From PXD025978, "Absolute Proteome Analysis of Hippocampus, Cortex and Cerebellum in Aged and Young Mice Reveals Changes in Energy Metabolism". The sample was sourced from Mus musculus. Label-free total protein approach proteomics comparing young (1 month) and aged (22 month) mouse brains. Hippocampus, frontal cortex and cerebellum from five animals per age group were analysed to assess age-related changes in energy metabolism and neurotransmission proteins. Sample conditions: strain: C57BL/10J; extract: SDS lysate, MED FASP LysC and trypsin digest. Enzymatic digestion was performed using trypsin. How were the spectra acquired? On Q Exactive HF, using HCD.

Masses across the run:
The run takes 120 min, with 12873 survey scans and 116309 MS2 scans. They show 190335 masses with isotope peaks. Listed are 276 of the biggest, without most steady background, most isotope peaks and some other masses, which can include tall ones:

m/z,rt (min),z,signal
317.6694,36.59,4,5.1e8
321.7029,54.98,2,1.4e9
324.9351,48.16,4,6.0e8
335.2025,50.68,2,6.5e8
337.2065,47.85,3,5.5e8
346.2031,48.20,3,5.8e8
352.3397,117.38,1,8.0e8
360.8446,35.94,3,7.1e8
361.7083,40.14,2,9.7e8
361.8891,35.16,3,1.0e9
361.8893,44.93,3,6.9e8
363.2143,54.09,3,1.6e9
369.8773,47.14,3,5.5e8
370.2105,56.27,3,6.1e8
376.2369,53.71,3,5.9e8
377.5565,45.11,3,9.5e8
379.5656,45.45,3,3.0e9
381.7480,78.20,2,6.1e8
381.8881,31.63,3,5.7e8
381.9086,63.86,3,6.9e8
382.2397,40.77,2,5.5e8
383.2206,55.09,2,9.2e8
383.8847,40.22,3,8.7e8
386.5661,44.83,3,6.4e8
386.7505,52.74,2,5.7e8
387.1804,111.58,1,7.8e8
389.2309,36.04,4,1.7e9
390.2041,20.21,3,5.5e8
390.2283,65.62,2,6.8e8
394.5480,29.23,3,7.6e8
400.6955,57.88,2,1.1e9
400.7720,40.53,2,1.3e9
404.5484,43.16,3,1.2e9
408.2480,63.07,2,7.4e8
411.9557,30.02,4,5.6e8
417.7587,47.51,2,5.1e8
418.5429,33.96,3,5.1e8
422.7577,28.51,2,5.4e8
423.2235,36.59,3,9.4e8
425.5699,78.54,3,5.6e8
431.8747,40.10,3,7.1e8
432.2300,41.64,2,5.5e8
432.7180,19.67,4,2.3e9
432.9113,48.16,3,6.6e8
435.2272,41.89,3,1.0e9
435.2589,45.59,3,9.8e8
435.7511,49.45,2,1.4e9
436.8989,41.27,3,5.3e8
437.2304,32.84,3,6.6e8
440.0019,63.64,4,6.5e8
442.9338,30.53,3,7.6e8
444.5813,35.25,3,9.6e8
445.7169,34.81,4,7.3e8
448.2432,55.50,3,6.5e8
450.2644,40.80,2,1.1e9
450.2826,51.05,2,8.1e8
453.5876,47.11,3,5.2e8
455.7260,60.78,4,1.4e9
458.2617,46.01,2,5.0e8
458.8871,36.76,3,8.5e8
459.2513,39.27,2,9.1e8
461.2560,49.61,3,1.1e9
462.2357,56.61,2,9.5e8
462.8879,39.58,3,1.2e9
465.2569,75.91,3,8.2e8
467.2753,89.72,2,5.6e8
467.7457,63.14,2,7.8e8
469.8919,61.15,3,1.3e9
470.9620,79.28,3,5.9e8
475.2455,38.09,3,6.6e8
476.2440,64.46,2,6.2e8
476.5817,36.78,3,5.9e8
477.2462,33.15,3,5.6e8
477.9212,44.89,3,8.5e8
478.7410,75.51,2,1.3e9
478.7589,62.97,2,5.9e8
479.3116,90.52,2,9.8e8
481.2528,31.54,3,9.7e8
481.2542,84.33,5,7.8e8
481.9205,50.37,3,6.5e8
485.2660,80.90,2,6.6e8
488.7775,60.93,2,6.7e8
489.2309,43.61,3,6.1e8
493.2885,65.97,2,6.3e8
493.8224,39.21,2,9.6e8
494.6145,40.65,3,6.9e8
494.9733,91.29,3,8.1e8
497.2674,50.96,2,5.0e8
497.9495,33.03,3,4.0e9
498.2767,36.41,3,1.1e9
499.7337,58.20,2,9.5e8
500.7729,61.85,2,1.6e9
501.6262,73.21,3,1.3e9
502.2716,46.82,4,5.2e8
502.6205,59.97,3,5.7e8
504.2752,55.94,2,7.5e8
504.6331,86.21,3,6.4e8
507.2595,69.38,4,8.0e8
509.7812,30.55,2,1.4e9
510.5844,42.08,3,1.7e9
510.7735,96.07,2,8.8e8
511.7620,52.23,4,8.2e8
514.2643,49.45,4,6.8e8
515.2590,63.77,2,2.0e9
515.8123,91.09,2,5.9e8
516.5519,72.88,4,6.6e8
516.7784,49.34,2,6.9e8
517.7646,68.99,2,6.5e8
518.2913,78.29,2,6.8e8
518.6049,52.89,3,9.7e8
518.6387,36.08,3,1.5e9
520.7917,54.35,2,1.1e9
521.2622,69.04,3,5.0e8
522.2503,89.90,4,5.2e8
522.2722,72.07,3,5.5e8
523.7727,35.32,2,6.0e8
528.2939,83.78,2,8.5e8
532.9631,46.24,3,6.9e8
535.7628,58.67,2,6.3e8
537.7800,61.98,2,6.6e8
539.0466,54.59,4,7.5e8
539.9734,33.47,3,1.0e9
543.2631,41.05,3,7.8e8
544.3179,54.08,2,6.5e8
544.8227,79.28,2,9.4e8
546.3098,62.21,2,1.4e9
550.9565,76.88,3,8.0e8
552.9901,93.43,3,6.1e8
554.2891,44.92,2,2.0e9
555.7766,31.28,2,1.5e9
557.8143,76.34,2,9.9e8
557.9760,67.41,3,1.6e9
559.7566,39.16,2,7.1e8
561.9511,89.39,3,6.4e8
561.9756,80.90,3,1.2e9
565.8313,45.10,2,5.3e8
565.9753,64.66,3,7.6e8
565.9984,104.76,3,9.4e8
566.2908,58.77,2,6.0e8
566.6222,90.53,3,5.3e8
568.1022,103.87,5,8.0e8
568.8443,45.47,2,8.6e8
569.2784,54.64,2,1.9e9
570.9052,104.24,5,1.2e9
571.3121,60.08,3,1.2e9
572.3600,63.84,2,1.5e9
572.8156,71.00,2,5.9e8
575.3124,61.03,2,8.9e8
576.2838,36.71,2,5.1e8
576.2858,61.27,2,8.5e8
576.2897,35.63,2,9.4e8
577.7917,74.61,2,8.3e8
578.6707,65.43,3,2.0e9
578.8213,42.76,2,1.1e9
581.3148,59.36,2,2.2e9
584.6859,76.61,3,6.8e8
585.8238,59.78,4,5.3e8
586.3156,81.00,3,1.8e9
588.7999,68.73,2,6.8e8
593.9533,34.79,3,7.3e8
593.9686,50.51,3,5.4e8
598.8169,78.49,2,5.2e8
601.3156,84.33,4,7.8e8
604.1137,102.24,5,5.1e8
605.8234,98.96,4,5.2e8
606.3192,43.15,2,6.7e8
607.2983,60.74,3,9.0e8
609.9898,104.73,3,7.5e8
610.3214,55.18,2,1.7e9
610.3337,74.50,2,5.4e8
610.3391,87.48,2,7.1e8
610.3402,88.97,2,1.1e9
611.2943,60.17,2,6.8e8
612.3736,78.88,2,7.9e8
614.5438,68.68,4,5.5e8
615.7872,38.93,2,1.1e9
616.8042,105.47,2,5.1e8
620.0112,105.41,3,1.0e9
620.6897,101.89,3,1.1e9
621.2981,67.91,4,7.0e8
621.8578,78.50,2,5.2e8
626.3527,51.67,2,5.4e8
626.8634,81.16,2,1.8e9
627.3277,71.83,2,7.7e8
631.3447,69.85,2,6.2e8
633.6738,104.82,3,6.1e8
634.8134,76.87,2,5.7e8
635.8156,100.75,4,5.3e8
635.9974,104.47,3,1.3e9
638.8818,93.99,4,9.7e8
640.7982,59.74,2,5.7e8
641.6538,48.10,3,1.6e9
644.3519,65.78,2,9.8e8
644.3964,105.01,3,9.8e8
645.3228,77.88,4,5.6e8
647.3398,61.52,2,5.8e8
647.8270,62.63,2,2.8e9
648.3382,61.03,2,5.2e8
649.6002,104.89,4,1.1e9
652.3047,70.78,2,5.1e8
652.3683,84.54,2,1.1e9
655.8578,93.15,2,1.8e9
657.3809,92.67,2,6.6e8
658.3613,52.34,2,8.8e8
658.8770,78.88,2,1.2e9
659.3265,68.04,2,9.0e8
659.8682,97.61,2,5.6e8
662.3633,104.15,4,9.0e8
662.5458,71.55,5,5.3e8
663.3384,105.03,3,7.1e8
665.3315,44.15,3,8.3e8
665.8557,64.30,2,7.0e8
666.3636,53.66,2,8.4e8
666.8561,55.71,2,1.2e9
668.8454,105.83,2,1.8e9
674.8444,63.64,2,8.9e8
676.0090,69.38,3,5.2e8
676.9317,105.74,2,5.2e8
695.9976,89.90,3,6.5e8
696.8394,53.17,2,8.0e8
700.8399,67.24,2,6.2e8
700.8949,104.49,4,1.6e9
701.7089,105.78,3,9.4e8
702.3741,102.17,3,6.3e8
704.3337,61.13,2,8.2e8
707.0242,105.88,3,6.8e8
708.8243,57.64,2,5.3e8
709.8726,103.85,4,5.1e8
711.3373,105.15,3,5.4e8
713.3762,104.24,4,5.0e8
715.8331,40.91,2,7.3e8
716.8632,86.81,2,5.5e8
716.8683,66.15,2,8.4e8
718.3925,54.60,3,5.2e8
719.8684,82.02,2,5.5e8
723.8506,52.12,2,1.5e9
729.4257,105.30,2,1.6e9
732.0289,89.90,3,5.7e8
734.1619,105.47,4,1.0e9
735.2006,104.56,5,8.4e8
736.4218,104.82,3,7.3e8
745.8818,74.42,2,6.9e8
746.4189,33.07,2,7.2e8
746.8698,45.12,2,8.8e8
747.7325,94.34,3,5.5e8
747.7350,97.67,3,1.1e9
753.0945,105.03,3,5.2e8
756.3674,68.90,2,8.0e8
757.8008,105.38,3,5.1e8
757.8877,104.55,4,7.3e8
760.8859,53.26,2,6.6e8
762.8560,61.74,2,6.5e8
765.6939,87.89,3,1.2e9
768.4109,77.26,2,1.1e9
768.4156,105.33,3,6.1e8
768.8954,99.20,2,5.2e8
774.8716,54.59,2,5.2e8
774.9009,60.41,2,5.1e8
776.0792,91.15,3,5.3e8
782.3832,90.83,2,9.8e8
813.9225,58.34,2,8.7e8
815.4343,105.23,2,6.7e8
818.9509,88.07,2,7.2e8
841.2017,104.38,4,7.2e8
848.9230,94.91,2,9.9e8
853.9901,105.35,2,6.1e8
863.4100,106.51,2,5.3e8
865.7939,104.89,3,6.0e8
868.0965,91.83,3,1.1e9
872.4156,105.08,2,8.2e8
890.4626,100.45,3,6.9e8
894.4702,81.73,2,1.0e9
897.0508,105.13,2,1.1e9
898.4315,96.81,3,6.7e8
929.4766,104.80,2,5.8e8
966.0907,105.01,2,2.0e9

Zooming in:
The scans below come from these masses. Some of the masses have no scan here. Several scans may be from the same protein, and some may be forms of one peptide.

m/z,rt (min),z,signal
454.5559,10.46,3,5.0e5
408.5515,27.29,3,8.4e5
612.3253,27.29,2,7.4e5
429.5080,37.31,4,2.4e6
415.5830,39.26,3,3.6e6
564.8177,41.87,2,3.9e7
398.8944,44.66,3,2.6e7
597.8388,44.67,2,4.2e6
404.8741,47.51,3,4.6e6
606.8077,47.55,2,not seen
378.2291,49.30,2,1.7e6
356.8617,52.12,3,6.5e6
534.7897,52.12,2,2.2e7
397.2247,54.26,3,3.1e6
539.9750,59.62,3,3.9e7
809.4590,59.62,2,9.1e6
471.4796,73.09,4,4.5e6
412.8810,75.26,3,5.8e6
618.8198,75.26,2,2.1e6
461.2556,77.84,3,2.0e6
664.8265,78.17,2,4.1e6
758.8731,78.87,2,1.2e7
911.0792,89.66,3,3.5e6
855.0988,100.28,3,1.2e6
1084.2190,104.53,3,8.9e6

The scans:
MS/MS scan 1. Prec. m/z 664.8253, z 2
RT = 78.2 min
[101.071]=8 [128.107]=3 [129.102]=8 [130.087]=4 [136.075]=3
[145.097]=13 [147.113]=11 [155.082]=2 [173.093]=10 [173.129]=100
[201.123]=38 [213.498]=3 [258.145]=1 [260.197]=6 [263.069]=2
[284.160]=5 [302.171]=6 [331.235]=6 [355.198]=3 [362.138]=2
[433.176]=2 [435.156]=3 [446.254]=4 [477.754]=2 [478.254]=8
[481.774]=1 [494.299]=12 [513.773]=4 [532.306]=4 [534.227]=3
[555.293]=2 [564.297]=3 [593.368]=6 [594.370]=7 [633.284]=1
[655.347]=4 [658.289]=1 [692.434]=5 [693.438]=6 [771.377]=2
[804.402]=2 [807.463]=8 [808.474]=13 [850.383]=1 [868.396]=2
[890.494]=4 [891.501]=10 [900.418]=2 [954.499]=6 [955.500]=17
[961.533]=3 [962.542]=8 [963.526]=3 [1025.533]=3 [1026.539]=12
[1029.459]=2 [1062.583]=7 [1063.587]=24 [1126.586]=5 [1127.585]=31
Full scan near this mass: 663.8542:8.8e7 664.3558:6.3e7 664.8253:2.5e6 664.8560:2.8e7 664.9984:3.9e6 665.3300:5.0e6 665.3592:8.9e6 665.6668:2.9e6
Best hit: VSLEEIYSGCTK
Confidence: 0.90
Fragment ions: y1-H2O at 129.102 | y1-NH3 at 130.087 | Imm-Y at 136.075 | y1 at 147.113 | y6 at 658.289 | y7 at 771.377 | y8 at 900.418 | y9 at 1029.459
Further peaks fit a co-eluting peptide: TVTAM[Oxidation]DVVYALK [z=2] - b2 at 201.123 | y2 at 260.197 | b3 at 302.171 | y3 at 331.235 | y4 at 494.299 | y5 at 593.368 | y6 at 692.434 | y7 at 807.463 | y8 at 954.499 | y9 at 1025.533 | y10 at 1126.586

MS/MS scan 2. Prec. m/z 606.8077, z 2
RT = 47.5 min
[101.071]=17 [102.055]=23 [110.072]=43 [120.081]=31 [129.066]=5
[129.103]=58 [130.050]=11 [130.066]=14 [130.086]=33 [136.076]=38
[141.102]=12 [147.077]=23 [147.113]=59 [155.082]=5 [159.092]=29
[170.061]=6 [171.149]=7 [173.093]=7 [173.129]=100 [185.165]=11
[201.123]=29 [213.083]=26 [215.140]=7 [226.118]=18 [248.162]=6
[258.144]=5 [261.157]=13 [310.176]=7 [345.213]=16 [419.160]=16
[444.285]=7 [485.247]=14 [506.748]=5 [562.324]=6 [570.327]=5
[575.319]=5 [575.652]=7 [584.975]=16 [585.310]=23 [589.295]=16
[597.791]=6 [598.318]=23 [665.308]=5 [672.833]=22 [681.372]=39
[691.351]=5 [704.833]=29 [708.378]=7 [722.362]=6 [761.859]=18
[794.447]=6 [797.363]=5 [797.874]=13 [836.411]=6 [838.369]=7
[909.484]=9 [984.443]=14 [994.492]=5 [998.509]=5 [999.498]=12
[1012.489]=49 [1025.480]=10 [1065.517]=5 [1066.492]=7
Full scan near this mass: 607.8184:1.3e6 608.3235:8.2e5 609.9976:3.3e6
Best hit: SICDLPVHSNK
Confidence: 0.99
Fragment ions: Imm-H at 110.072 | y1-H2O at 129.103 | y1-NH3 at 130.086 | y1 at 147.113 | a2 at 173.129 | b2 at 201.123 | y2 at 261.157 | b4 at 419.160 | y4 at 485.247 | y9^2+ at 506.748 | y6 at 681.372 | y7 at 794.447 | y8 at 909.484 | y9 at 1012.489 | b10 at 1066.492

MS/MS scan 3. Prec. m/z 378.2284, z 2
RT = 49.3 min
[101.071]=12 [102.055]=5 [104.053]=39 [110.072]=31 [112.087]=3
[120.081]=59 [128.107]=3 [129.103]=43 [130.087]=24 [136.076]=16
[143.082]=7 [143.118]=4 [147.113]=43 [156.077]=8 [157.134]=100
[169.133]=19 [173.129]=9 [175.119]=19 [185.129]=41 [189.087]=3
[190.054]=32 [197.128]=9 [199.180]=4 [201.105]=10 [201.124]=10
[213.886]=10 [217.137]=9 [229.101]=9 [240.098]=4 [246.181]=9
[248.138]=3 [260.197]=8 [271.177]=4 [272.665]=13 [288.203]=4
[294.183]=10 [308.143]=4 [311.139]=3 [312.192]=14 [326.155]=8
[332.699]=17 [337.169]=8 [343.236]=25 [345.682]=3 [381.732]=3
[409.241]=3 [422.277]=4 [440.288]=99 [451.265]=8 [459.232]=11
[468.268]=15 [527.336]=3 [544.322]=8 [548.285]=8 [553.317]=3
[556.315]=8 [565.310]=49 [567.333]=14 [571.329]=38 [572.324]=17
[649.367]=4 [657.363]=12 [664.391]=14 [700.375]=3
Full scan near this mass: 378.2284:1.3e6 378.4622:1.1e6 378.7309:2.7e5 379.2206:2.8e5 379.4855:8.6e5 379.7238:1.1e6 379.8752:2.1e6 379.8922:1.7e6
Best hit: ALMPPVK
Confidence: 0.99
Fragment ions: Imm-M at 104.053 | y1-H2O at 129.103 | y1-NH3 at 130.087 | y1 at 147.113 | a2 at 157.134 | int PV-CO at 169.133 | b2 at 185.129 | int PV at 197.128 | int MP-CO at 201.105 | int MP at 229.101 | y2 at 246.181 | int PPV at 294.183 | int MPP at 326.155 | y3 at 343.236 | y4-H2O at 422.277 | y4 at 440.288 | y5 at 571.329

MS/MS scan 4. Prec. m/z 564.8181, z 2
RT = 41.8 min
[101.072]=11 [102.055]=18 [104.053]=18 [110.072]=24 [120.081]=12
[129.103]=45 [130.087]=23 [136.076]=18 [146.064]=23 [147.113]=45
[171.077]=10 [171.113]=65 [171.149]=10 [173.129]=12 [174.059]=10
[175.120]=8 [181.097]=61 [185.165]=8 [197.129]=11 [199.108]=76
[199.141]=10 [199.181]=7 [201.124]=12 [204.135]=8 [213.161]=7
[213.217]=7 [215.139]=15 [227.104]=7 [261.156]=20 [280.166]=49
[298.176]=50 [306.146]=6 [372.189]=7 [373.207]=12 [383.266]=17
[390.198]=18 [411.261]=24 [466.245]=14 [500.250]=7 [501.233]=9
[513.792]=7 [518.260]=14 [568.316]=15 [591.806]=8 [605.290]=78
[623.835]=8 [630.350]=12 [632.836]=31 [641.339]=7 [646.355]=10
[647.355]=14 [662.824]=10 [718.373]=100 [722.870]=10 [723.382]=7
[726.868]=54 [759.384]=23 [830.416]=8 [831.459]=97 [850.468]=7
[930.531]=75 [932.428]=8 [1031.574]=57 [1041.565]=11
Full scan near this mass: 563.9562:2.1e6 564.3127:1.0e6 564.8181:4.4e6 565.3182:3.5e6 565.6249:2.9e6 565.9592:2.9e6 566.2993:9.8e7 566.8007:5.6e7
Best hit: PTVIISQEGGK
Confidence: 0.99
Fragment ions: Imm-Q at 101.072 | Imm-E at 102.055 | y1-H2O at 129.103 | y1-NH3 at 130.087 | y1 at 147.113 | a2 at 171.113 | int TV-CO at 173.129 | b2-H2O at 181.097 | int VI-CO at 185.165 | b2 at 199.108 | int TV at 201.124 | y2 at 204.135 | int VI at 213.161 | y3 at 261.156 | b3-H2O at 280.166 | b3 at 298.176 | y4-H2O at 372.189 | a4 at 383.266 | y4 at 390.198 | b4 at 411.261 | y5-H2O at 500.250 | y5-NH3 at 501.233 | y5 at 518.260 | y6 at 605.290 | y7 at 718.373 | y8 at 831.459 | b8-H2O at 850.468 | y9 at 930.531 | y10 at 1031.574

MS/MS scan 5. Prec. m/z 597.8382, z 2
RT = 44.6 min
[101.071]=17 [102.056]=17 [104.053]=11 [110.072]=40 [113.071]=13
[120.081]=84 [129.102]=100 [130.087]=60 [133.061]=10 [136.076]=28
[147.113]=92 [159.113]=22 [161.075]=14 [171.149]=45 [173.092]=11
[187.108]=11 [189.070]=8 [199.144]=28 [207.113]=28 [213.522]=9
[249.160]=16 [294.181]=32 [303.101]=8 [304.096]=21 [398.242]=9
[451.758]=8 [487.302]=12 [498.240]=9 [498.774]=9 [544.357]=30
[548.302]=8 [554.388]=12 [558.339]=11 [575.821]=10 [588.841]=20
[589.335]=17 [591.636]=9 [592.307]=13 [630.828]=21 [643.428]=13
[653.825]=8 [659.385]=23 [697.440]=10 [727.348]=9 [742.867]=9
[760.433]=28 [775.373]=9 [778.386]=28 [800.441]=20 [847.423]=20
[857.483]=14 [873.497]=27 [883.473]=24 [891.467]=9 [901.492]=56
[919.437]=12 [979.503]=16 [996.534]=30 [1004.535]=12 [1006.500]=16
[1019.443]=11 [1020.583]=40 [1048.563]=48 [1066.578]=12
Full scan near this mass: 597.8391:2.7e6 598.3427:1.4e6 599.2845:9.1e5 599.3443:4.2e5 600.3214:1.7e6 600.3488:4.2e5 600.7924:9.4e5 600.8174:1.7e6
Best hit: VVIRTQCTFK
Confidence: 0.99
Fragment ions: Imm-Q at 101.071 | Imm-F at 120.081 | y1-H2O at 129.102 | y1-NH3 at 130.087 | y1 at 147.113 | a2 at 171.149 | b2 at 199.144 | y2 at 294.181 | y4 at 498.240 | y8^2+ at 498.774 | y9^2+ at 548.302 | precursor-H2O^2+ at 588.841 | b6 at 697.440 | y6 at 727.348 | b7 at 800.441 | a8 at 873.497 | b8-H2O at 883.473 | b8 at 901.492 | y8-NH3 at 979.503 | y8 at 996.534 | b9 at 1048.563

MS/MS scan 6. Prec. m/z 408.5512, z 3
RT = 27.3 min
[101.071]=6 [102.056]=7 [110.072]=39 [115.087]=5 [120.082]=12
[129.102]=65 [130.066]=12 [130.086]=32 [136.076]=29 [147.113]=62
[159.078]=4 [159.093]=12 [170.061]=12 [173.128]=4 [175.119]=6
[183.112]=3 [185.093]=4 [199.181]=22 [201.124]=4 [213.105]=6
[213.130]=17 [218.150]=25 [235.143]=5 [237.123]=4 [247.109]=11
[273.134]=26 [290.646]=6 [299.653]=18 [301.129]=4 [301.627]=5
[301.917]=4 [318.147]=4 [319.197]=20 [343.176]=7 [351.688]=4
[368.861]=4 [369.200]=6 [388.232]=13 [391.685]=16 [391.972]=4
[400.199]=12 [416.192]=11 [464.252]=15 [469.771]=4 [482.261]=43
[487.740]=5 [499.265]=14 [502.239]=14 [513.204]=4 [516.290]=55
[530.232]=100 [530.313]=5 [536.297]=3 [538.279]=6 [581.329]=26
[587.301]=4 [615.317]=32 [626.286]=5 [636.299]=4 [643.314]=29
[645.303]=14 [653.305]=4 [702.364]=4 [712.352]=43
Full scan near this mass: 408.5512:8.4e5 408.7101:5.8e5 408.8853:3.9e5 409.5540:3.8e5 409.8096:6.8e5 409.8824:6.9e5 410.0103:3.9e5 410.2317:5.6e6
Best hit: RDGSNIVYTAK
Confidence: 0.99
Fragment ions: y1-H2O at 129.102 | y1-NH3 at 130.086 | Imm-Y at 136.076 | y1 at 147.113 | y2-NH3 at 201.124 | y2 at 218.150 | y3 at 319.197 | b4 at 416.192 | y4-H2O at 464.252 | y4 at 482.261 | a5 at 502.239 | b5-NH3 at 513.204 | b5 at 530.232 | y5 at 581.329 | a6 at 615.317 | b6-NH3 at 626.286 | b6 at 643.314

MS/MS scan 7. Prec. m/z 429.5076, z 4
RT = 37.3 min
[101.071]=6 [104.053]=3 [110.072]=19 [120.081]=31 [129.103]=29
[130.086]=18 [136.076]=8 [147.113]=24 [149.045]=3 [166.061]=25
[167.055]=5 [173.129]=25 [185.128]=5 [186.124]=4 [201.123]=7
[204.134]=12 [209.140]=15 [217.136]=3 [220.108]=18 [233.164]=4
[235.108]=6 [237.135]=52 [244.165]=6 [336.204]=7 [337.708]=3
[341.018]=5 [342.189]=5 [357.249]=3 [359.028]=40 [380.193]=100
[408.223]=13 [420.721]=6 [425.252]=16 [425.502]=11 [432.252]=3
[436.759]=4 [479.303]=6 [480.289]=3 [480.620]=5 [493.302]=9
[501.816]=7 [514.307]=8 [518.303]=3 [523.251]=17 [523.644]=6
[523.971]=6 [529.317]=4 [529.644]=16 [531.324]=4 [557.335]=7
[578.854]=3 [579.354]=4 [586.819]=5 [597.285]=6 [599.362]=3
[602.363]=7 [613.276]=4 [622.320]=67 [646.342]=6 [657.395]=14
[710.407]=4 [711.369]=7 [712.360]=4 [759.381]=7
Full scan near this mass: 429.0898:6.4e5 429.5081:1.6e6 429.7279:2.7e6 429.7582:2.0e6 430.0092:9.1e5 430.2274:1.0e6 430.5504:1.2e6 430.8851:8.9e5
Best hit: FLTRRPTLQAVREK
Confidence: 0.99
Fragment ions: Imm-Q at 101.071 | Imm-F at 120.081 | y1-H2O at 129.103 | y1-NH3 at 130.086 | y1 at 147.113 | a2 at 233.164 | b5^2+ at 337.708 | precursor-NH3^4+ at 425.252 | precursor-NH3^4+ iso1 at 425.502 | y3 at 432.252 | b7^2+ at 436.759 | b12^3+ at 480.620 | b8^2+ at 493.302 | y4-NH3 at 514.307 | b4 at 518.303 | b13^3+ at 523.644 | y4 at 531.324 | b9^2+ at 557.335 | y10^2+ at 599.362 | y5 at 602.363 | b5-NH3 at 657.395

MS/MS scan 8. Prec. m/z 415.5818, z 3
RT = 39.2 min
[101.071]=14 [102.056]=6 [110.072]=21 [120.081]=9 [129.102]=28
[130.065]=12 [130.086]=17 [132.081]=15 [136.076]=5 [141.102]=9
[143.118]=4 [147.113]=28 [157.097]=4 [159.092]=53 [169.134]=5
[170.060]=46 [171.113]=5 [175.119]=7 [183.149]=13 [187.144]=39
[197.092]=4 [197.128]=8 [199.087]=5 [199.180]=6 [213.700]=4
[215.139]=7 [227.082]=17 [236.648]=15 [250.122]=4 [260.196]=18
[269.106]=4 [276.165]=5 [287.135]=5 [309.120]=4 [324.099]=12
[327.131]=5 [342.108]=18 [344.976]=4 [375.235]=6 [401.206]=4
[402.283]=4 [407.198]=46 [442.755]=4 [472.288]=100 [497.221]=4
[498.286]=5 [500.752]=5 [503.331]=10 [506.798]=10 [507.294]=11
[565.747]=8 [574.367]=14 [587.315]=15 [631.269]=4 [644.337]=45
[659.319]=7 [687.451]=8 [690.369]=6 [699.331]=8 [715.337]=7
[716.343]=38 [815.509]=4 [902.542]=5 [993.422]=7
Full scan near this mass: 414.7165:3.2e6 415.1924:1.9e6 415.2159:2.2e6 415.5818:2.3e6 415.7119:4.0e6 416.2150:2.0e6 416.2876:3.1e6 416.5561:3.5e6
Best hit: TLQSQLATVRK
Confidence: 0.99
Fragment ions: Imm-Q at 101.071 | y1-H2O at 129.102 | y1-NH3 at 130.086 | y1 at 147.113 | a2 at 187.144 | b2-H2O at 197.128 | b2 at 215.139 | y3 at 402.283 | y4 at 503.331 | y9-H2O^2+ at 506.798 | y9-NH3^2+ at 507.294 | y5 at 574.367 | y6 at 687.451 | y7 at 815.509 | y8 at 902.542
Further peaks fit a co-eluting peptide: WGDPVTR [z=2] - y1 at 175.119 | y2 at 276.165 | y3 at 375.235 | y4 at 472.288 | y5 at 587.315 | y6 at 644.337

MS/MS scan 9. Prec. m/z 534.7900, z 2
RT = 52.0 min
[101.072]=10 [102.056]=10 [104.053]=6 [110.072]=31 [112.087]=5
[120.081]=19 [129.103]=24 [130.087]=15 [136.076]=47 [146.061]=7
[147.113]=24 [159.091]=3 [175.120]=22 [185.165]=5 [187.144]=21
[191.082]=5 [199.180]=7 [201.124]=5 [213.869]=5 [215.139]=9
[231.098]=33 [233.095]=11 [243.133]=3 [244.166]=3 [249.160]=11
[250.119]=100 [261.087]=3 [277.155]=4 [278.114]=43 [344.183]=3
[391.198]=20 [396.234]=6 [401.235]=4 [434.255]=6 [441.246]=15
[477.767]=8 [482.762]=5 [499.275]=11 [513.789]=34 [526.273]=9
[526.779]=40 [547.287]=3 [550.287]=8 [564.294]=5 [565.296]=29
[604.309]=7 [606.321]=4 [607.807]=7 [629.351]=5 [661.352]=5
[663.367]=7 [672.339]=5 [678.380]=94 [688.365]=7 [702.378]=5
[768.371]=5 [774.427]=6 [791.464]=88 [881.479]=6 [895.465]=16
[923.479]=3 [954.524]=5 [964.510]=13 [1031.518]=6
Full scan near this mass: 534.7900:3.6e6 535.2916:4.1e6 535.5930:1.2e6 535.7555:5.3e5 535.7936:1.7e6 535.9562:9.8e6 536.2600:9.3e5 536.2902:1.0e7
Best hit: NYILMRMK
Confidence: 0.99
Fragment ions: Imm-M at 104.053 | Imm-R-NH3 at 112.087 | y1-H2O at 129.103 | y1-NH3 at 130.087 | Imm-Y at 136.076 | y1 at 147.113 | int YI-CO at 249.160 | a2 at 250.119 | b2-NH3 at 261.087 | int YI at 277.155 | b2 at 278.114 | b3 at 391.198 | y6^2+ at 396.234 | int LMR at 401.235 | y3 at 434.255 | y7^2+ at 477.767 | precursor-NH3^2+ at 526.273 | y4-H2O at 547.287 | y4 at 565.296 | y5-NH3 at 661.352 | y5 at 678.380 | y6 at 791.464 | y7 at 954.524

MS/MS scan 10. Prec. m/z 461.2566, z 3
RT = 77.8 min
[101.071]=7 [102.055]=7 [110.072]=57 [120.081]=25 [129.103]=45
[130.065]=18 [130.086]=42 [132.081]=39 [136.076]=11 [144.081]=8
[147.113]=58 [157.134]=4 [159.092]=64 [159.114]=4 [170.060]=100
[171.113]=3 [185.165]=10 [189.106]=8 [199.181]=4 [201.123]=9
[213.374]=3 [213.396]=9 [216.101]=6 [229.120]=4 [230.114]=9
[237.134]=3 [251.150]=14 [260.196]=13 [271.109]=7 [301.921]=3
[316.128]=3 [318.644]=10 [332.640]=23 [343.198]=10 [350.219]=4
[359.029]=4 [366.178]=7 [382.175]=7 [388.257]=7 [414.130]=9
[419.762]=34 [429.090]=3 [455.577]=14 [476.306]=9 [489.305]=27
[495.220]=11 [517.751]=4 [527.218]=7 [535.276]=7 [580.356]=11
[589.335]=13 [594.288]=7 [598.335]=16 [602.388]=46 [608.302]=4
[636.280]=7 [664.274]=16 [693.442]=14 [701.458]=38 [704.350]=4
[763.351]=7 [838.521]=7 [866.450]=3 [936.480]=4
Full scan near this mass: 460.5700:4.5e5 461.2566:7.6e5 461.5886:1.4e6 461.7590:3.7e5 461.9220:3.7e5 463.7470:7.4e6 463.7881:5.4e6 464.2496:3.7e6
Best hit: WEDIHVITGALK
Confidence: 0.99
Fragment ions: Imm-E at 102.055 | Imm-H at 110.072 | y1-H2O at 129.103 | y1-NH3 at 130.086 | y1 at 147.113 | Imm-W at 159.092 | int DI-CO at 201.123 | int DI at 229.120 | int TGA at 230.114 | int HV at 237.134 | int IH at 251.150 | y2 at 260.196 | b2 at 316.128 | int ITGA at 343.198 | int IHV at 350.219 | int DIH at 366.178 | y4 at 388.257 | y8^2+ at 419.762 | precursor-NH3^3+ at 455.577 | y9^2+ at 476.306 | y5 at 489.305 | int EDIH at 495.220 | y11-H2O^2+ at 589.335 | y11^2+ at 598.335 | y6 at 602.388 | y7 at 701.458 | y8 at 838.521

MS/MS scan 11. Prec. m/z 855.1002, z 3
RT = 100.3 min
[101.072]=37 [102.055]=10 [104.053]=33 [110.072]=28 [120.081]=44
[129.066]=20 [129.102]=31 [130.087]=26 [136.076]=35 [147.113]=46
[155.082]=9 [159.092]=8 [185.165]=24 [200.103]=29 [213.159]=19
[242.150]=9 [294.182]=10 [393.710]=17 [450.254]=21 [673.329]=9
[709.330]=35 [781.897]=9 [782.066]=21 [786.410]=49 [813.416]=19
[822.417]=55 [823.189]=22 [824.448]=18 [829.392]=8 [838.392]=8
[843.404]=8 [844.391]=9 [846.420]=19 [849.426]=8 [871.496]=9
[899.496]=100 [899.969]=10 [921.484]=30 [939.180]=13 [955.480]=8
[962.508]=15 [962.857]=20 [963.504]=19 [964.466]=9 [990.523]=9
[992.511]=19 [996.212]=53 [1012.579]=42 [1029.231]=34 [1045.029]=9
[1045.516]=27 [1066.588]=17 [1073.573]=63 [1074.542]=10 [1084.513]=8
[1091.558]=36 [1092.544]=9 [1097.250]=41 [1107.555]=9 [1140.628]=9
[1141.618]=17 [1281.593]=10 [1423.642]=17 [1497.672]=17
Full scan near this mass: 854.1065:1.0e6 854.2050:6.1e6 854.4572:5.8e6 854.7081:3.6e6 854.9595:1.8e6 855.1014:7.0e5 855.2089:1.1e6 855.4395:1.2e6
Best hit: TRQGTELLIQSDNDAVINDWFK
Confidence: 0.99
Fragment ions: Imm-Q at 101.072 | Imm-E at 102.055 | Imm-F at 120.081 | y1-H2O at 129.102 | y1-NH3 at 130.087 | y1 at 147.113 | Imm-W at 159.092 | y2 at 294.182 | b7^2+ at 393.710 | b8^2+ at 450.254 | b6 at 673.329 | y5 at 709.330 | b7 at 786.410 | y6 at 822.417 | precursor-NH3^3+ at 849.426 | a8 at 871.496 | b8 at 899.496 | y7 at 921.484 | y8 at 992.511 | b9 at 1012.579 | y9 at 1107.555 | b10 at 1140.628 | y12 at 1423.642

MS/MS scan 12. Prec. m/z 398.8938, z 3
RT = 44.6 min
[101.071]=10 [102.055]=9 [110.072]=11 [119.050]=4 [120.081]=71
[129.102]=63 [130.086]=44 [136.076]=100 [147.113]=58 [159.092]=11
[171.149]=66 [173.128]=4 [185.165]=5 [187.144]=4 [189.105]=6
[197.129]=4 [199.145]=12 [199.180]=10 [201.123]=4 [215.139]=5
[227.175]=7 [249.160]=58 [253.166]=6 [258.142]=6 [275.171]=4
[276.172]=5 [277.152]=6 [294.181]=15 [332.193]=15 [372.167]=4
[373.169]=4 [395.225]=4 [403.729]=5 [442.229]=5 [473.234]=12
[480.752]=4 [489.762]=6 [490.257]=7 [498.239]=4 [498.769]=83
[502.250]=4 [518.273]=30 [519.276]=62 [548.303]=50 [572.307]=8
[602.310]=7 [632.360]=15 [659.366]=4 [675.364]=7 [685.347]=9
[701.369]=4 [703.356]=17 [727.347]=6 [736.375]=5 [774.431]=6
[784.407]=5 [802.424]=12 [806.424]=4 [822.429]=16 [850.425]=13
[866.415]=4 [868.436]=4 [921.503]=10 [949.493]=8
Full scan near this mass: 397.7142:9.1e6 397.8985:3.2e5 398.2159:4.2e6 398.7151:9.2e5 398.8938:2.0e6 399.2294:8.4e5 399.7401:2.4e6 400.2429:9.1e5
The same neutral mass as scan 5, in a different charge state and at about the same time. Recurring here: that scan's b2, y1, y2, y4, y6, y8^2+ and y9^2+.
Best hit: VVIRTQCTFK
Confidence: 0.99
Fragment ions: Imm-Q at 101.071 | Imm-F at 120.081 | y1-H2O at 129.102 | y1-NH3 at 130.086 | y1 at 147.113 | a2 at 171.149 | b2 at 199.145 | y2-H2O at 276.172 | y2-NH3 at 277.152 | y2 at 294.181 | y3 at 395.225 | y7^2+ at 442.229 | y8-H2O^2+ at 489.762 | y8-NH3^2+ at 490.257 | y4 at 498.239 | y8^2+ at 498.769 | y9^2+ at 548.303 | y6 at 727.347 | y7-NH3 at 866.415

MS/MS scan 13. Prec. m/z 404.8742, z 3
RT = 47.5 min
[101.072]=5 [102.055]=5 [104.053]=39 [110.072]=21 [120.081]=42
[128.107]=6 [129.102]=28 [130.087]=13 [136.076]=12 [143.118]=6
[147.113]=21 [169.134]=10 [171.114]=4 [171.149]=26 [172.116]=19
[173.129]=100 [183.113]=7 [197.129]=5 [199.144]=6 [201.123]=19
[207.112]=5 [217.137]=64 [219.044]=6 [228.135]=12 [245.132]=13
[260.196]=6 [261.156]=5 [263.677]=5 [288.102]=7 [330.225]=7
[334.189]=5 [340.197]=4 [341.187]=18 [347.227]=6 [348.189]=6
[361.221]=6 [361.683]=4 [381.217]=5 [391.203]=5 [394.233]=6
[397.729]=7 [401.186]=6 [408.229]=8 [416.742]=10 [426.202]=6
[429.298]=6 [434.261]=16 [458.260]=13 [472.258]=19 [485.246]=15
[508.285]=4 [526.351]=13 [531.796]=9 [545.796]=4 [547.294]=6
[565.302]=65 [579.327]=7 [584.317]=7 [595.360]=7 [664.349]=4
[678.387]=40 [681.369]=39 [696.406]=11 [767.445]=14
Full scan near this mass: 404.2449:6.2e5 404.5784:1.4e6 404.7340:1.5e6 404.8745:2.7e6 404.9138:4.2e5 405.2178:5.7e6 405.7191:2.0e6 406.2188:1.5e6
The same neutral mass as scan 2, at another charge and at about the same time. Shared peaks include scan 2's b2, y1, y2, y4 and y6.
Best hit: SICDLPVHSNK
Confidence: 0.99
Fragment ions: Imm-H at 110.072 | y1-H2O at 129.102 | y1-NH3 at 130.087 | y1 at 147.113 | a2 at 173.129 | b2-H2O at 183.113 | b2 at 201.123 | y2 at 261.156 | int PVH at 334.189 | y6^2+ at 341.187 | y3 at 348.189 | y7^2+ at 397.729 | y4 at 485.246 | y5 at 584.317 | y6 at 681.369

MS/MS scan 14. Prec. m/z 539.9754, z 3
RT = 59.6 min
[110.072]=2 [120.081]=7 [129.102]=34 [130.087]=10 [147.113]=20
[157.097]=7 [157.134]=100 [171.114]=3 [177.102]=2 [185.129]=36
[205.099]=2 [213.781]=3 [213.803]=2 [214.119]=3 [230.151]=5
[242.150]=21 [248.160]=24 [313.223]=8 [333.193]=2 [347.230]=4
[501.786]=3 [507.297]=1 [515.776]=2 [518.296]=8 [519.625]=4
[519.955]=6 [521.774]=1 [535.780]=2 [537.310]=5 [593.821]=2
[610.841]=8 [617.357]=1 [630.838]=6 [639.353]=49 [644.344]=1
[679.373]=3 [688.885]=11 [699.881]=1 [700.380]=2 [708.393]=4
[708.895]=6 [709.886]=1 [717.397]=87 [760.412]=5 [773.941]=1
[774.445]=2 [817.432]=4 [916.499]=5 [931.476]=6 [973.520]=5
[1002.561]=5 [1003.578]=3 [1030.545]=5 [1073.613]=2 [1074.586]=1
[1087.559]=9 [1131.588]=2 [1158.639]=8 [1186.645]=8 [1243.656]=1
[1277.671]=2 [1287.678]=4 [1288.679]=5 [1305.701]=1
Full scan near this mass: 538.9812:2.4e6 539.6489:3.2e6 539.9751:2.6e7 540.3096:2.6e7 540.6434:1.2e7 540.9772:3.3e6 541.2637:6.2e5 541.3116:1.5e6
Best hit: ALGVGFATRQVGNVTK
Confidence: 0.99
Fragment ions: Imm-F at 120.081 | y1-H2O at 129.102 | y1-NH3 at 130.087 | y1 at 147.113 | int GV at 157.097 | a2 at 157.134 | int LG at 171.114 | int GF-CO at 177.102 | b2 at 185.129 | int GF at 205.099 | int NV at 214.119 | y2-H2O at 230.151 | b3 at 242.150 | y2 at 248.160 | y3 at 347.230 | y9^2+ at 501.786 | y5 at 518.296 | y10^2+ at 537.310 | y11^2+ at 610.841 | y6 at 617.357 | y12-NH3^2+ at 630.838 | y12^2+ at 639.353 | y13^2+ at 688.885 | y14-H2O^2+ at 708.393 | y14-NH3^2+ at 708.895 | b8 at 717.397 | y15^2+ at 773.941 | y15^2+ iso1 at 774.445 | y9 at 1002.561 | y10 at 1073.613 | y12 at 1277.671

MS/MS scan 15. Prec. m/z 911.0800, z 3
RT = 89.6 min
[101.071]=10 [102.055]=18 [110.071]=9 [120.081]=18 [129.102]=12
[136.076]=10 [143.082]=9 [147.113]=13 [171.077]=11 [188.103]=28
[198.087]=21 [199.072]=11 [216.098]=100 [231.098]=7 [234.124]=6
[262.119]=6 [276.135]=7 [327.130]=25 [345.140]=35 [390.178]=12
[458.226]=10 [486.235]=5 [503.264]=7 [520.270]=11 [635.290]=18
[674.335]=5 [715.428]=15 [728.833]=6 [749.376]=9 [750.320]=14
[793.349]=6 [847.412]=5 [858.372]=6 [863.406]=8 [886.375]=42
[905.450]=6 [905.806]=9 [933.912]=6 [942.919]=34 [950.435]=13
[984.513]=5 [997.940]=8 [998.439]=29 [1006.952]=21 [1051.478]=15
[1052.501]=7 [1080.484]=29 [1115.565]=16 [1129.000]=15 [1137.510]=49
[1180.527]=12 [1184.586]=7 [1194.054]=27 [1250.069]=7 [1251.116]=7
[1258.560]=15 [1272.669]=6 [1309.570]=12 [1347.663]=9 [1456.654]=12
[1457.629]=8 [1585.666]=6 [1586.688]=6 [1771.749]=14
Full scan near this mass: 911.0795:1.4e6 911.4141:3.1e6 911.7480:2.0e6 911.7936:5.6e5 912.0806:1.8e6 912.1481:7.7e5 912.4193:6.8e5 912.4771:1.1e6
Best hit: NTEINFQLGEEFEETSIDDRNCK
Confidence: 0.99
Fragment ions: Imm-Q at 101.071 | Imm-E at 102.055 | Imm-F at 120.081 | y1-H2O at 129.102 | y1 at 147.113 | a2 at 188.103 | b2-H2O at 198.087 | b2-NH3 at 199.072 | b2 at 216.098 | int TE at 231.098 | int NF-CO at 234.124 | int NF at 262.119 | int FQ at 276.135 | b3-H2O at 327.130 | b3 at 345.140 | int NFQ at 390.178 | b4 at 458.226 | int INFQ at 503.264 | y4 at 520.270 | y5 at 635.290 | y12^2+ at 728.833 | y6 at 750.320 | y13^2+ at 793.349 | y7 at 863.406 | y15^2+ at 886.375 | y16-H2O^2+ at 933.912 | y16^2+ at 942.919 | y8 at 950.435 | y17-H2O^2+ at 997.940 | y17-NH3^2+ at 998.439 | y17^2+ at 1006.952 | y9 at 1051.478 | y18^2+ at 1080.484 | y19-NH3^2+ at 1129.000 | y19^2+ at 1137.510 | y10 at 1180.527 | y20^2+ at 1194.054 | y21-NH3^2+ at 1250.069 | y21^2+ at 1258.560 | y11 at 1309.570 | y12 at 1456.654 | y13 at 1585.666 | y15 at 1771.749

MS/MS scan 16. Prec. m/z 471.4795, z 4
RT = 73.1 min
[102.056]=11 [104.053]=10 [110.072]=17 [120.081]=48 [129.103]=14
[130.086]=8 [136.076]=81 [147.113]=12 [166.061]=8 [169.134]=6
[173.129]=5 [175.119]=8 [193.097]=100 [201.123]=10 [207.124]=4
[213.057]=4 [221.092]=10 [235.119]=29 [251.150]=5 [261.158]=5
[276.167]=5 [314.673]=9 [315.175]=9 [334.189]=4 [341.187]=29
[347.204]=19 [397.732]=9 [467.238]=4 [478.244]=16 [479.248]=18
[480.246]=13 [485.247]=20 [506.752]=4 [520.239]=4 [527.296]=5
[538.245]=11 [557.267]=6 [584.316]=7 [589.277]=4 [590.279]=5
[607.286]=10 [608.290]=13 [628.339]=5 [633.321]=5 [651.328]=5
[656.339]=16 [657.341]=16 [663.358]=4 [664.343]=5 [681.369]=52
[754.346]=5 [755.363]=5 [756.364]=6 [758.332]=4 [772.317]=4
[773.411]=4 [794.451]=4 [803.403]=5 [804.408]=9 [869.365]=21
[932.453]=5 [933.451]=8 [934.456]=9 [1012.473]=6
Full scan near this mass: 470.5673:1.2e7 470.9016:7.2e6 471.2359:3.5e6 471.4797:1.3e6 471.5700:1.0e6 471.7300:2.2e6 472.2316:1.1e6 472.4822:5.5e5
Against scan 2, the neutral mass is about 670.29 Da heavier. The peaks in common include scan 2's y1, y2, y4, y6, y7 and y9^2+.
Best hit: GYPHLCSICDLPVHSNK
Confidence: 0.99
Fragment ions: Imm-H at 110.072 | y1-H2O at 129.103 | y1-NH3 at 130.086 | Imm-Y at 136.076 | y1 at 147.113 | int SI-CO at 173.129 | a2 at 193.097 | int SI at 201.123 | int PH-CO at 207.124 | b2 at 221.092 | int PH at 235.119 | int HL at 251.150 | y2 at 261.158 | int PVH at 334.189 | y6^2+ at 341.187 | y7^2+ at 397.732 | y4-H2O at 467.238 | y4 at 485.247 | y9^2+ at 506.752 | int PHLCS at 538.245 | y5 at 584.316 | int PHLCSI at 651.328 | y6-H2O at 663.358 | y6-NH3 at 664.343 | y6 at 681.369 | b7 at 758.332 | y7 at 794.451
Further peaks fit a co-eluting peptide: DGVREVFEMATR [z=3] - y1 at 175.119 | y2 at 276.167 | y3 at 347.204 | y4 at 478.244 | b5 at 557.267 | y5 at 607.286 | b6 at 656.339 | b7 at 803.403 | b8 at 932.453

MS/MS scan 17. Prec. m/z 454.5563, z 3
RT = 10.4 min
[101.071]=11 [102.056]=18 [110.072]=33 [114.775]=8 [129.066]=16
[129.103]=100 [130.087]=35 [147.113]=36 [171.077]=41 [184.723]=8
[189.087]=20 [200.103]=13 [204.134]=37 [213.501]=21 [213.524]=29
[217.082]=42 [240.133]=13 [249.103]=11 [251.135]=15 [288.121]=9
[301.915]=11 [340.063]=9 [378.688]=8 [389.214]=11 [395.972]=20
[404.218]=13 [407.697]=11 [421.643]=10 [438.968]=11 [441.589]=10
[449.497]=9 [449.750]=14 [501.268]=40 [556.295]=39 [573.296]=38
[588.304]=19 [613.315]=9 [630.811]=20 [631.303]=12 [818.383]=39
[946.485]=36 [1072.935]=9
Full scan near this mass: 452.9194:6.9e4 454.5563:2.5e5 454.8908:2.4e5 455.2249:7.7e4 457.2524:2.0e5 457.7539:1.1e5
Best hit: TDAQKTESPAEGK
Confidence: 0.99
Fragment ions: Imm-Q at 101.071 | Imm-E at 102.056 | y1-H2O at 129.103 | y1-NH3 at 130.087 | y1 at 147.113 | a2 at 189.087 | int AQ at 200.103 | y2 at 204.134 | b2 at 217.082 | y5^2+ at 251.135 | b3 at 288.121 | y4 at 404.218 | y5 at 501.268 | y11^2+ at 573.296 | y6 at 588.304 | y12^2+ at 630.811 | y8 at 818.383 | y9 at 946.485

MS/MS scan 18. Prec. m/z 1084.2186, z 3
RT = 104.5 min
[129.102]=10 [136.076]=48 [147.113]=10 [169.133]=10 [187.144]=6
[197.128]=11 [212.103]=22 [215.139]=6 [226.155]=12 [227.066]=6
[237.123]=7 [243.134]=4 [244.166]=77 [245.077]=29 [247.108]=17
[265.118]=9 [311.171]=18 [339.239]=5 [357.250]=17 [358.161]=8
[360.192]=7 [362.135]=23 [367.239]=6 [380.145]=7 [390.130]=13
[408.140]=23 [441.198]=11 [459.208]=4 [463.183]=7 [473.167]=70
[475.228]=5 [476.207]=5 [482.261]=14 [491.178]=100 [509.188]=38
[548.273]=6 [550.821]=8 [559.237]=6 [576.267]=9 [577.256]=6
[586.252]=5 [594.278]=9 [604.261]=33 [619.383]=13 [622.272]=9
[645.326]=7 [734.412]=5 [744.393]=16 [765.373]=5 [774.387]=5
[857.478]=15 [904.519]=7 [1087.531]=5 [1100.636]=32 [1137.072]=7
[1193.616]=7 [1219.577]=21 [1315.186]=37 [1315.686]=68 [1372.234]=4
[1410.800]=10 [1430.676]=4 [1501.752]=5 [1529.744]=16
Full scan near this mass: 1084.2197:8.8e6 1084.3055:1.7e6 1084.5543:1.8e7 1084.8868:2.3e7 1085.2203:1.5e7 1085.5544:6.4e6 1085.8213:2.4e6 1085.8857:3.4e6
Best hit: EDYTIPDEYRIGPYQPNVPVGIDYVIPK
Confidence: 0.90
Fragment ions: y1-H2O at 129.102 | Imm-Y at 136.076 | y1 at 147.113 | int VP-CO at 169.133 | int TI-CO at 187.144 | int VP at 197.128 | int PN at 212.103 | int TI at 215.139 | y2-H2O at 226.155 | b2-H2O at 227.066 | int YT-CO at 237.123 | y2 at 244.166 | b2 at 245.077 | int YT-H2O at 247.108 | int YT at 265.118 | int PNV at 311.171 | y3-H2O at 339.239 | y3 at 357.250 | a3 at 380.145 | b3-H2O at 390.130 | b3 at 408.140 | int PVGID at 482.261 | b4-H2O at 491.178 | b4 at 509.188 | y10^2+ at 550.821 | a5 at 594.278 | b5-H2O at 604.261 | y5 at 619.383 | b5 at 622.272 | int PVGIDY at 645.326 | y6 at 734.412 | y8 at 904.519 | y10 at 1100.636 | y23^2+ at 1315.186 | y23^2+ iso1 at 1315.686 | y13 at 1410.800

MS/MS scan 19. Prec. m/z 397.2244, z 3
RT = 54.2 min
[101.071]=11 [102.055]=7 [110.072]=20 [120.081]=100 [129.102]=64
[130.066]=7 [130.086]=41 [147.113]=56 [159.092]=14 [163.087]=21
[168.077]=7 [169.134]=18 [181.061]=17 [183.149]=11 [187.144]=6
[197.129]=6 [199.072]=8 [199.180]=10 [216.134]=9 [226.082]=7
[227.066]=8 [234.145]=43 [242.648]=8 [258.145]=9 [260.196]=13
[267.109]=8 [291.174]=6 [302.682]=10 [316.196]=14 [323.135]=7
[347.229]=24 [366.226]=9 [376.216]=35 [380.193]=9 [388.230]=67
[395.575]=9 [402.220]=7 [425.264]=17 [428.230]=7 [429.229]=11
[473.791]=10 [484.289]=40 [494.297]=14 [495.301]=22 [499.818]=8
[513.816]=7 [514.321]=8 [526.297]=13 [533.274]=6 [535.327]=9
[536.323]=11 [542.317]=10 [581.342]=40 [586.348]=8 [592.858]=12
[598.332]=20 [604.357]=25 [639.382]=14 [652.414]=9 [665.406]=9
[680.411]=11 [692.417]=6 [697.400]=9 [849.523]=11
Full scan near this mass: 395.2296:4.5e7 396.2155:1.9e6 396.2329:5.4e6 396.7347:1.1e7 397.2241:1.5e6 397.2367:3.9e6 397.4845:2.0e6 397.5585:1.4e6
Best hit: QDPPIIHELK
Confidence: 0.99
Fragment ions: a1 at 101.071 | Imm-E at 102.055 | Imm-H at 110.072 | y1-H2O at 129.102 | y1-NH3 at 130.086 | y1 at 147.113 | b2-H2O at 226.082 | b2-NH3 at 227.066 | y2 at 260.196 | y8^3+ at 316.196 | b3-H2O at 323.135 | int IHE at 380.193 | y7^2+ at 425.264 | y8^2+ at 473.791 | y4 at 526.297 | b5-H2O at 533.274 | y5 at 639.382 | y7 at 849.523

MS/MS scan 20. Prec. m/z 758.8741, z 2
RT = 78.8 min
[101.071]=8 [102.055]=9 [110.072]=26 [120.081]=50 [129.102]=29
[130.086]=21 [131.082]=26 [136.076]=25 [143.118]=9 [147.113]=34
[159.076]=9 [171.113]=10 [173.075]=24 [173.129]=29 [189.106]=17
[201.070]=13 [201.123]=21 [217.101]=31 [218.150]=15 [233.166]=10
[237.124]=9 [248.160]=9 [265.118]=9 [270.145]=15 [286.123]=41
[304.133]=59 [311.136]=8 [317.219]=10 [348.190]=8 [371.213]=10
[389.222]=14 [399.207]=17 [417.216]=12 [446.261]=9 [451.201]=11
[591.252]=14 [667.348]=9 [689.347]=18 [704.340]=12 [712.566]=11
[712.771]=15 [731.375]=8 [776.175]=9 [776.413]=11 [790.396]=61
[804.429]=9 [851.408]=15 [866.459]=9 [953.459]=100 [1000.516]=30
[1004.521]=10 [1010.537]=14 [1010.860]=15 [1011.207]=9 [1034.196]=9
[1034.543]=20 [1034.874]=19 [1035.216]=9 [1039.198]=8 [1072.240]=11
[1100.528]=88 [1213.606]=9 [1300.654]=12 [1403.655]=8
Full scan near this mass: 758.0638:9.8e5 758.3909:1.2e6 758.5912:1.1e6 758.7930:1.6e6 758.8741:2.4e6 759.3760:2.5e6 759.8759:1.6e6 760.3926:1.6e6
Best hit: LCSLFYTNEEVAK
Confidence: 0.99
Fragment ions: Imm-E at 102.055 | Imm-F at 120.081 | y1-H2O at 129.102 | y1-NH3 at 130.086 | Imm-Y at 136.076 | int VA-CO at 143.118 | y1 at 147.113 | int VA at 171.113 | a2 at 189.106 | y2-NH3 at 201.123 | b2 at 217.101 | y2 at 218.150 | int YT-CO at 237.124 | int YT at 265.118 | b3-H2O at 286.123 | b3 at 304.133 | y3 at 317.219 | int SLF at 348.190 | a4 at 389.222 | b4-H2O at 399.207 | b4 at 417.216 | y4 at 446.261 | int CSLF at 451.201 | y6 at 689.347 | y7 at 790.396 | y8 at 953.459 | y9 at 1100.528 | y10 at 1213.606 | y11 at 1300.654 | y12 at 1403.655

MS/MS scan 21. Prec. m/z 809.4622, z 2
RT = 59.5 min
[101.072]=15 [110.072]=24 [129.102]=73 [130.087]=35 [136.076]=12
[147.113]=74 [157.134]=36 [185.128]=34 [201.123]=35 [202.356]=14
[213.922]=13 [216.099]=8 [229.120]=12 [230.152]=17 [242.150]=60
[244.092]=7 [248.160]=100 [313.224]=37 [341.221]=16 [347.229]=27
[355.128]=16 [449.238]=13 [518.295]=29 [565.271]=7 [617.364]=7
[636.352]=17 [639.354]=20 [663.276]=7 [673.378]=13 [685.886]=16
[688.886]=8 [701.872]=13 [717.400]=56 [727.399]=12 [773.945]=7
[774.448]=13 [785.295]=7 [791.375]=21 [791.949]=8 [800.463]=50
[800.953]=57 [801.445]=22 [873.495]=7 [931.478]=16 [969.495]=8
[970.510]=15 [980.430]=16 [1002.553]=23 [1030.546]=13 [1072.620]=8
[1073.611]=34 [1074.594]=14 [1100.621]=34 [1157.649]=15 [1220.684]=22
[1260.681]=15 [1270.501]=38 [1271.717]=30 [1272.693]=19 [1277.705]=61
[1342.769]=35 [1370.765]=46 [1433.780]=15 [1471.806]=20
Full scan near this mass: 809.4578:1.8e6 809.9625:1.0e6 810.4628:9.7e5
Same neutral mass as scan 14, at another charge and at about the same time. Shared peaks include scan 14's y3, y5, y6, y9, y10, y12^2+, y13^2+ and y15^2+.
Best hit: ALGVGFATRQVGNVTK
Confidence: 0.99
Fragment ions: Imm-Q at 101.072 | y1-H2O at 129.102 | y1-NH3 at 130.087 | y1 at 147.113 | a2 at 157.134 | b2 at 185.128 | int VT at 201.123 | y2-H2O at 230.152 | b3 at 242.150 | y2 at 248.160 | a4 at 313.224 | b4 at 341.221 | y3 at 347.229 | y5 at 518.295 | y6 at 617.364 | b13^2+ at 636.352 | y12^2+ at 639.354 | b14^2+ at 685.886 | y13^2+ at 688.886 | b8 at 717.400 | y7-H2O at 727.399 | y15^2+ at 773.945 | y15^2+ iso1 at 774.448 | precursor-H2O^2+ at 800.463 | precursor-NH3^2+ at 800.953 | b9 at 873.495 | y9 at 1002.553 | y10 at 1073.611 | b11 at 1100.621 | b12 at 1157.649 | y11 at 1220.684 | y12-NH3 at 1260.681 | y12 at 1277.705 | a14 at 1342.769 | b14 at 1370.765 | y14 at 1433.780 | b15 at 1471.806

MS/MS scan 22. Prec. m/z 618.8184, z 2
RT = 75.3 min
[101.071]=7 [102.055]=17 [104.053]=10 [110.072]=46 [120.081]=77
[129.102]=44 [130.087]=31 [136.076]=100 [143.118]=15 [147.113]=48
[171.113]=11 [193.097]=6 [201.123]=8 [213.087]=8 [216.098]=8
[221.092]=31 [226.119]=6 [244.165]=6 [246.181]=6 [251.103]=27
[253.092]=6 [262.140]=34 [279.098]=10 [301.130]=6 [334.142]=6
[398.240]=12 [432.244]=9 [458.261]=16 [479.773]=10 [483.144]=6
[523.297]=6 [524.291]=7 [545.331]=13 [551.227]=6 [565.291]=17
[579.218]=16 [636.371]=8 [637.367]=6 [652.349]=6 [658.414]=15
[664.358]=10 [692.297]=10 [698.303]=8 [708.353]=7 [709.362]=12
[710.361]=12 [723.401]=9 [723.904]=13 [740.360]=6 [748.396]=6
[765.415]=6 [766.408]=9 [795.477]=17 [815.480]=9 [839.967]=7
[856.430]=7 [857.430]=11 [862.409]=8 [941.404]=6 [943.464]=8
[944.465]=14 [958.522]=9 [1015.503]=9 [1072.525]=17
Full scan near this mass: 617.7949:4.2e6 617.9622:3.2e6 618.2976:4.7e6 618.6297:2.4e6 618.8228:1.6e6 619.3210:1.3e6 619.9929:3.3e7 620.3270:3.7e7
Best hit: DYYHILGIDK
Confidence: 0.99
Fragment ions: Imm-H at 110.072 | y1-H2O at 129.102 | y1-NH3 at 130.087 | Imm-Y at 136.076 | int LG-CO at 143.118 | y1 at 147.113 | int LG at 171.113 | a2 at 251.103 | y2 at 262.140 | b2 at 279.098 | int YH at 301.130 | y7^2+ at 398.240 | y4 at 432.244 | y8^2+ at 479.773 | y5 at 545.331 | a4 at 551.227 | b4 at 579.218 | y6 at 658.414 | b5 at 692.297 | y7 at 795.477 | b7 at 862.409 | b9-H2O at 1072.525

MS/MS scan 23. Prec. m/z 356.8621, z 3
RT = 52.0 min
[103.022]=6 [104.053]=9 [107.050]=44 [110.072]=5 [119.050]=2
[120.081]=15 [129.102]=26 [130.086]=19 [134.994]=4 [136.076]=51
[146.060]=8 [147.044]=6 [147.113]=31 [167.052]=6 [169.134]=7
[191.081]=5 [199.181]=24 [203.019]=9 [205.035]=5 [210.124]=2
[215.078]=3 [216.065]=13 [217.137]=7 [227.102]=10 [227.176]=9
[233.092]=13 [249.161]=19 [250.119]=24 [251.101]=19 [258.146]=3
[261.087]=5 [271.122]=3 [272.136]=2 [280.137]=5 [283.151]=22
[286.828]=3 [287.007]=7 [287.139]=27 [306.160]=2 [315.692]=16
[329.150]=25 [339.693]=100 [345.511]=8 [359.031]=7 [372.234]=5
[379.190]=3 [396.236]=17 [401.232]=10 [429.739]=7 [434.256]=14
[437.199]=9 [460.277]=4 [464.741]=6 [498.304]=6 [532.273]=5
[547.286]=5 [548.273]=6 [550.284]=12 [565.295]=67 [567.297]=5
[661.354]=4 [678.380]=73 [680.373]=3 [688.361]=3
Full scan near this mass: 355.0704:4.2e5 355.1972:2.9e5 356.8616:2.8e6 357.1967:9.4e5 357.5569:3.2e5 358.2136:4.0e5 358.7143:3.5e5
The same neutral mass as scan 9, in a different charge state and at about the same time. The peaks in common include scan 9's y1, y3, y4, y5 and y6^2+.
Best hit: NYILMRMK
Confidence: 0.99
Fragment ions: Imm-M at 104.053 | y1-H2O at 129.102 | y1-NH3 at 130.086 | Imm-Y at 136.076 | y1 at 147.113 | int IL-CO at 199.181 | int IL at 227.176 | a2 at 250.119 | b2-NH3 at 261.087 | y4^2+ at 283.151 | y5^2+ at 339.693 | y6^2+ at 396.236 | int LMR at 401.232 | y3 at 434.256 | int LMRM at 532.273 | y4-H2O at 547.286 | y4-NH3 at 548.273 | y4 at 565.295 | y5-NH3 at 661.354 | y5 at 678.380

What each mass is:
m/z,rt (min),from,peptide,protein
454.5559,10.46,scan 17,TDAQKTESPAEGK,Matr3
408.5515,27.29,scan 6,RDGSNIVYTAK,Dnajb4
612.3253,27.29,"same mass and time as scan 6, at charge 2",RDGSNIVYTAK,Dnajb4
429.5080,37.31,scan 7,FLTRRPTLQAVREK,Arhgap12
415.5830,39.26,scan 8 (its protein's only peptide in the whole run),TLQSQLATVRK,Cc2d1b (rests on one peptide)
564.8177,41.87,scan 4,PTVIISQEGGK,Fabp7
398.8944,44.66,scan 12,VVIRTQCTFK,Fabp7
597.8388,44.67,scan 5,VVIRTQCTFK,Fabp7
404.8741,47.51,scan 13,SICDLPVHSNK,Matr3
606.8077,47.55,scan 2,SICDLPVHSNK,Matr3
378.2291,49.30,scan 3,ALMPPVK,Arhgap12 (or a close relative)
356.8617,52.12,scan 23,NYILMRMK,Matr3
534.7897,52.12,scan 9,NYILMRMK,Matr3
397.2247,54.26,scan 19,QDPPIIHELK,Dnajb4
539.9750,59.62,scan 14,ALGVGFATRQVGNVTK,Fabp7
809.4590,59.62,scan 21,ALGVGFATRQVGNVTK,Fabp7
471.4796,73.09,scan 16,GYPHLCSICDLPVHSNK,Matr3
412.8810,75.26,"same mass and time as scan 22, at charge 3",DYYHILGIDK,Dnajb4
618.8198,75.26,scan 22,DYYHILGIDK,Dnajb4
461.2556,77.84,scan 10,WEDIHVITGALK,Arhgap12
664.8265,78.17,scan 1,VSLEEIYSGCTK,Dnajb4 (or a close relative)
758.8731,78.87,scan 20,LCSLFYTNEEVAK,Matr3
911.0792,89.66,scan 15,NTEINFQLGEEFEETSIDDRNCK,Fabp7
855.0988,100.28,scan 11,TRQGTELLIQSDNDAVINDWFK,Arhgap12
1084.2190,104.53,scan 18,EDYTIPDEYRIGPYQPNVPVGIDYVIPK,Matr3

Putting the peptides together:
- Scans 1, 6, 19 and 22: 4 peptides of DnaJ homolog subfamily B member 4 (Dnajb4, Q9D832). These scans cover residues 4-13, 156-177 and 245-255 of its 337 residues. 1 of the peptides could also come from a close relative.
- Scans 2, 9, 13, 16, 17, 18, 20 and 23: 6 peptides of Matrin-3 (Matr3, Q8K310). These scans cover residues 288-304, 525-532, 612-624, 770-797 and 804-816 of its 846 residues.
- Scans 3, 7, 10 and 11: 4 peptides of Rho GTPase-activating protein 12 (Arhgap12, Q8C0D4). These scans cover residues 74-80, 539-560, 625-638 and 712-723 of its 838 residues. 1 of the peptides could also come from a close relative.
- Scans 4, 5, 12, 14, 15 and 21: 4 peptides of Fatty acid-binding protein, brain (Fabp7, P51880). These scans cover residues 23-82 of its 132 residues.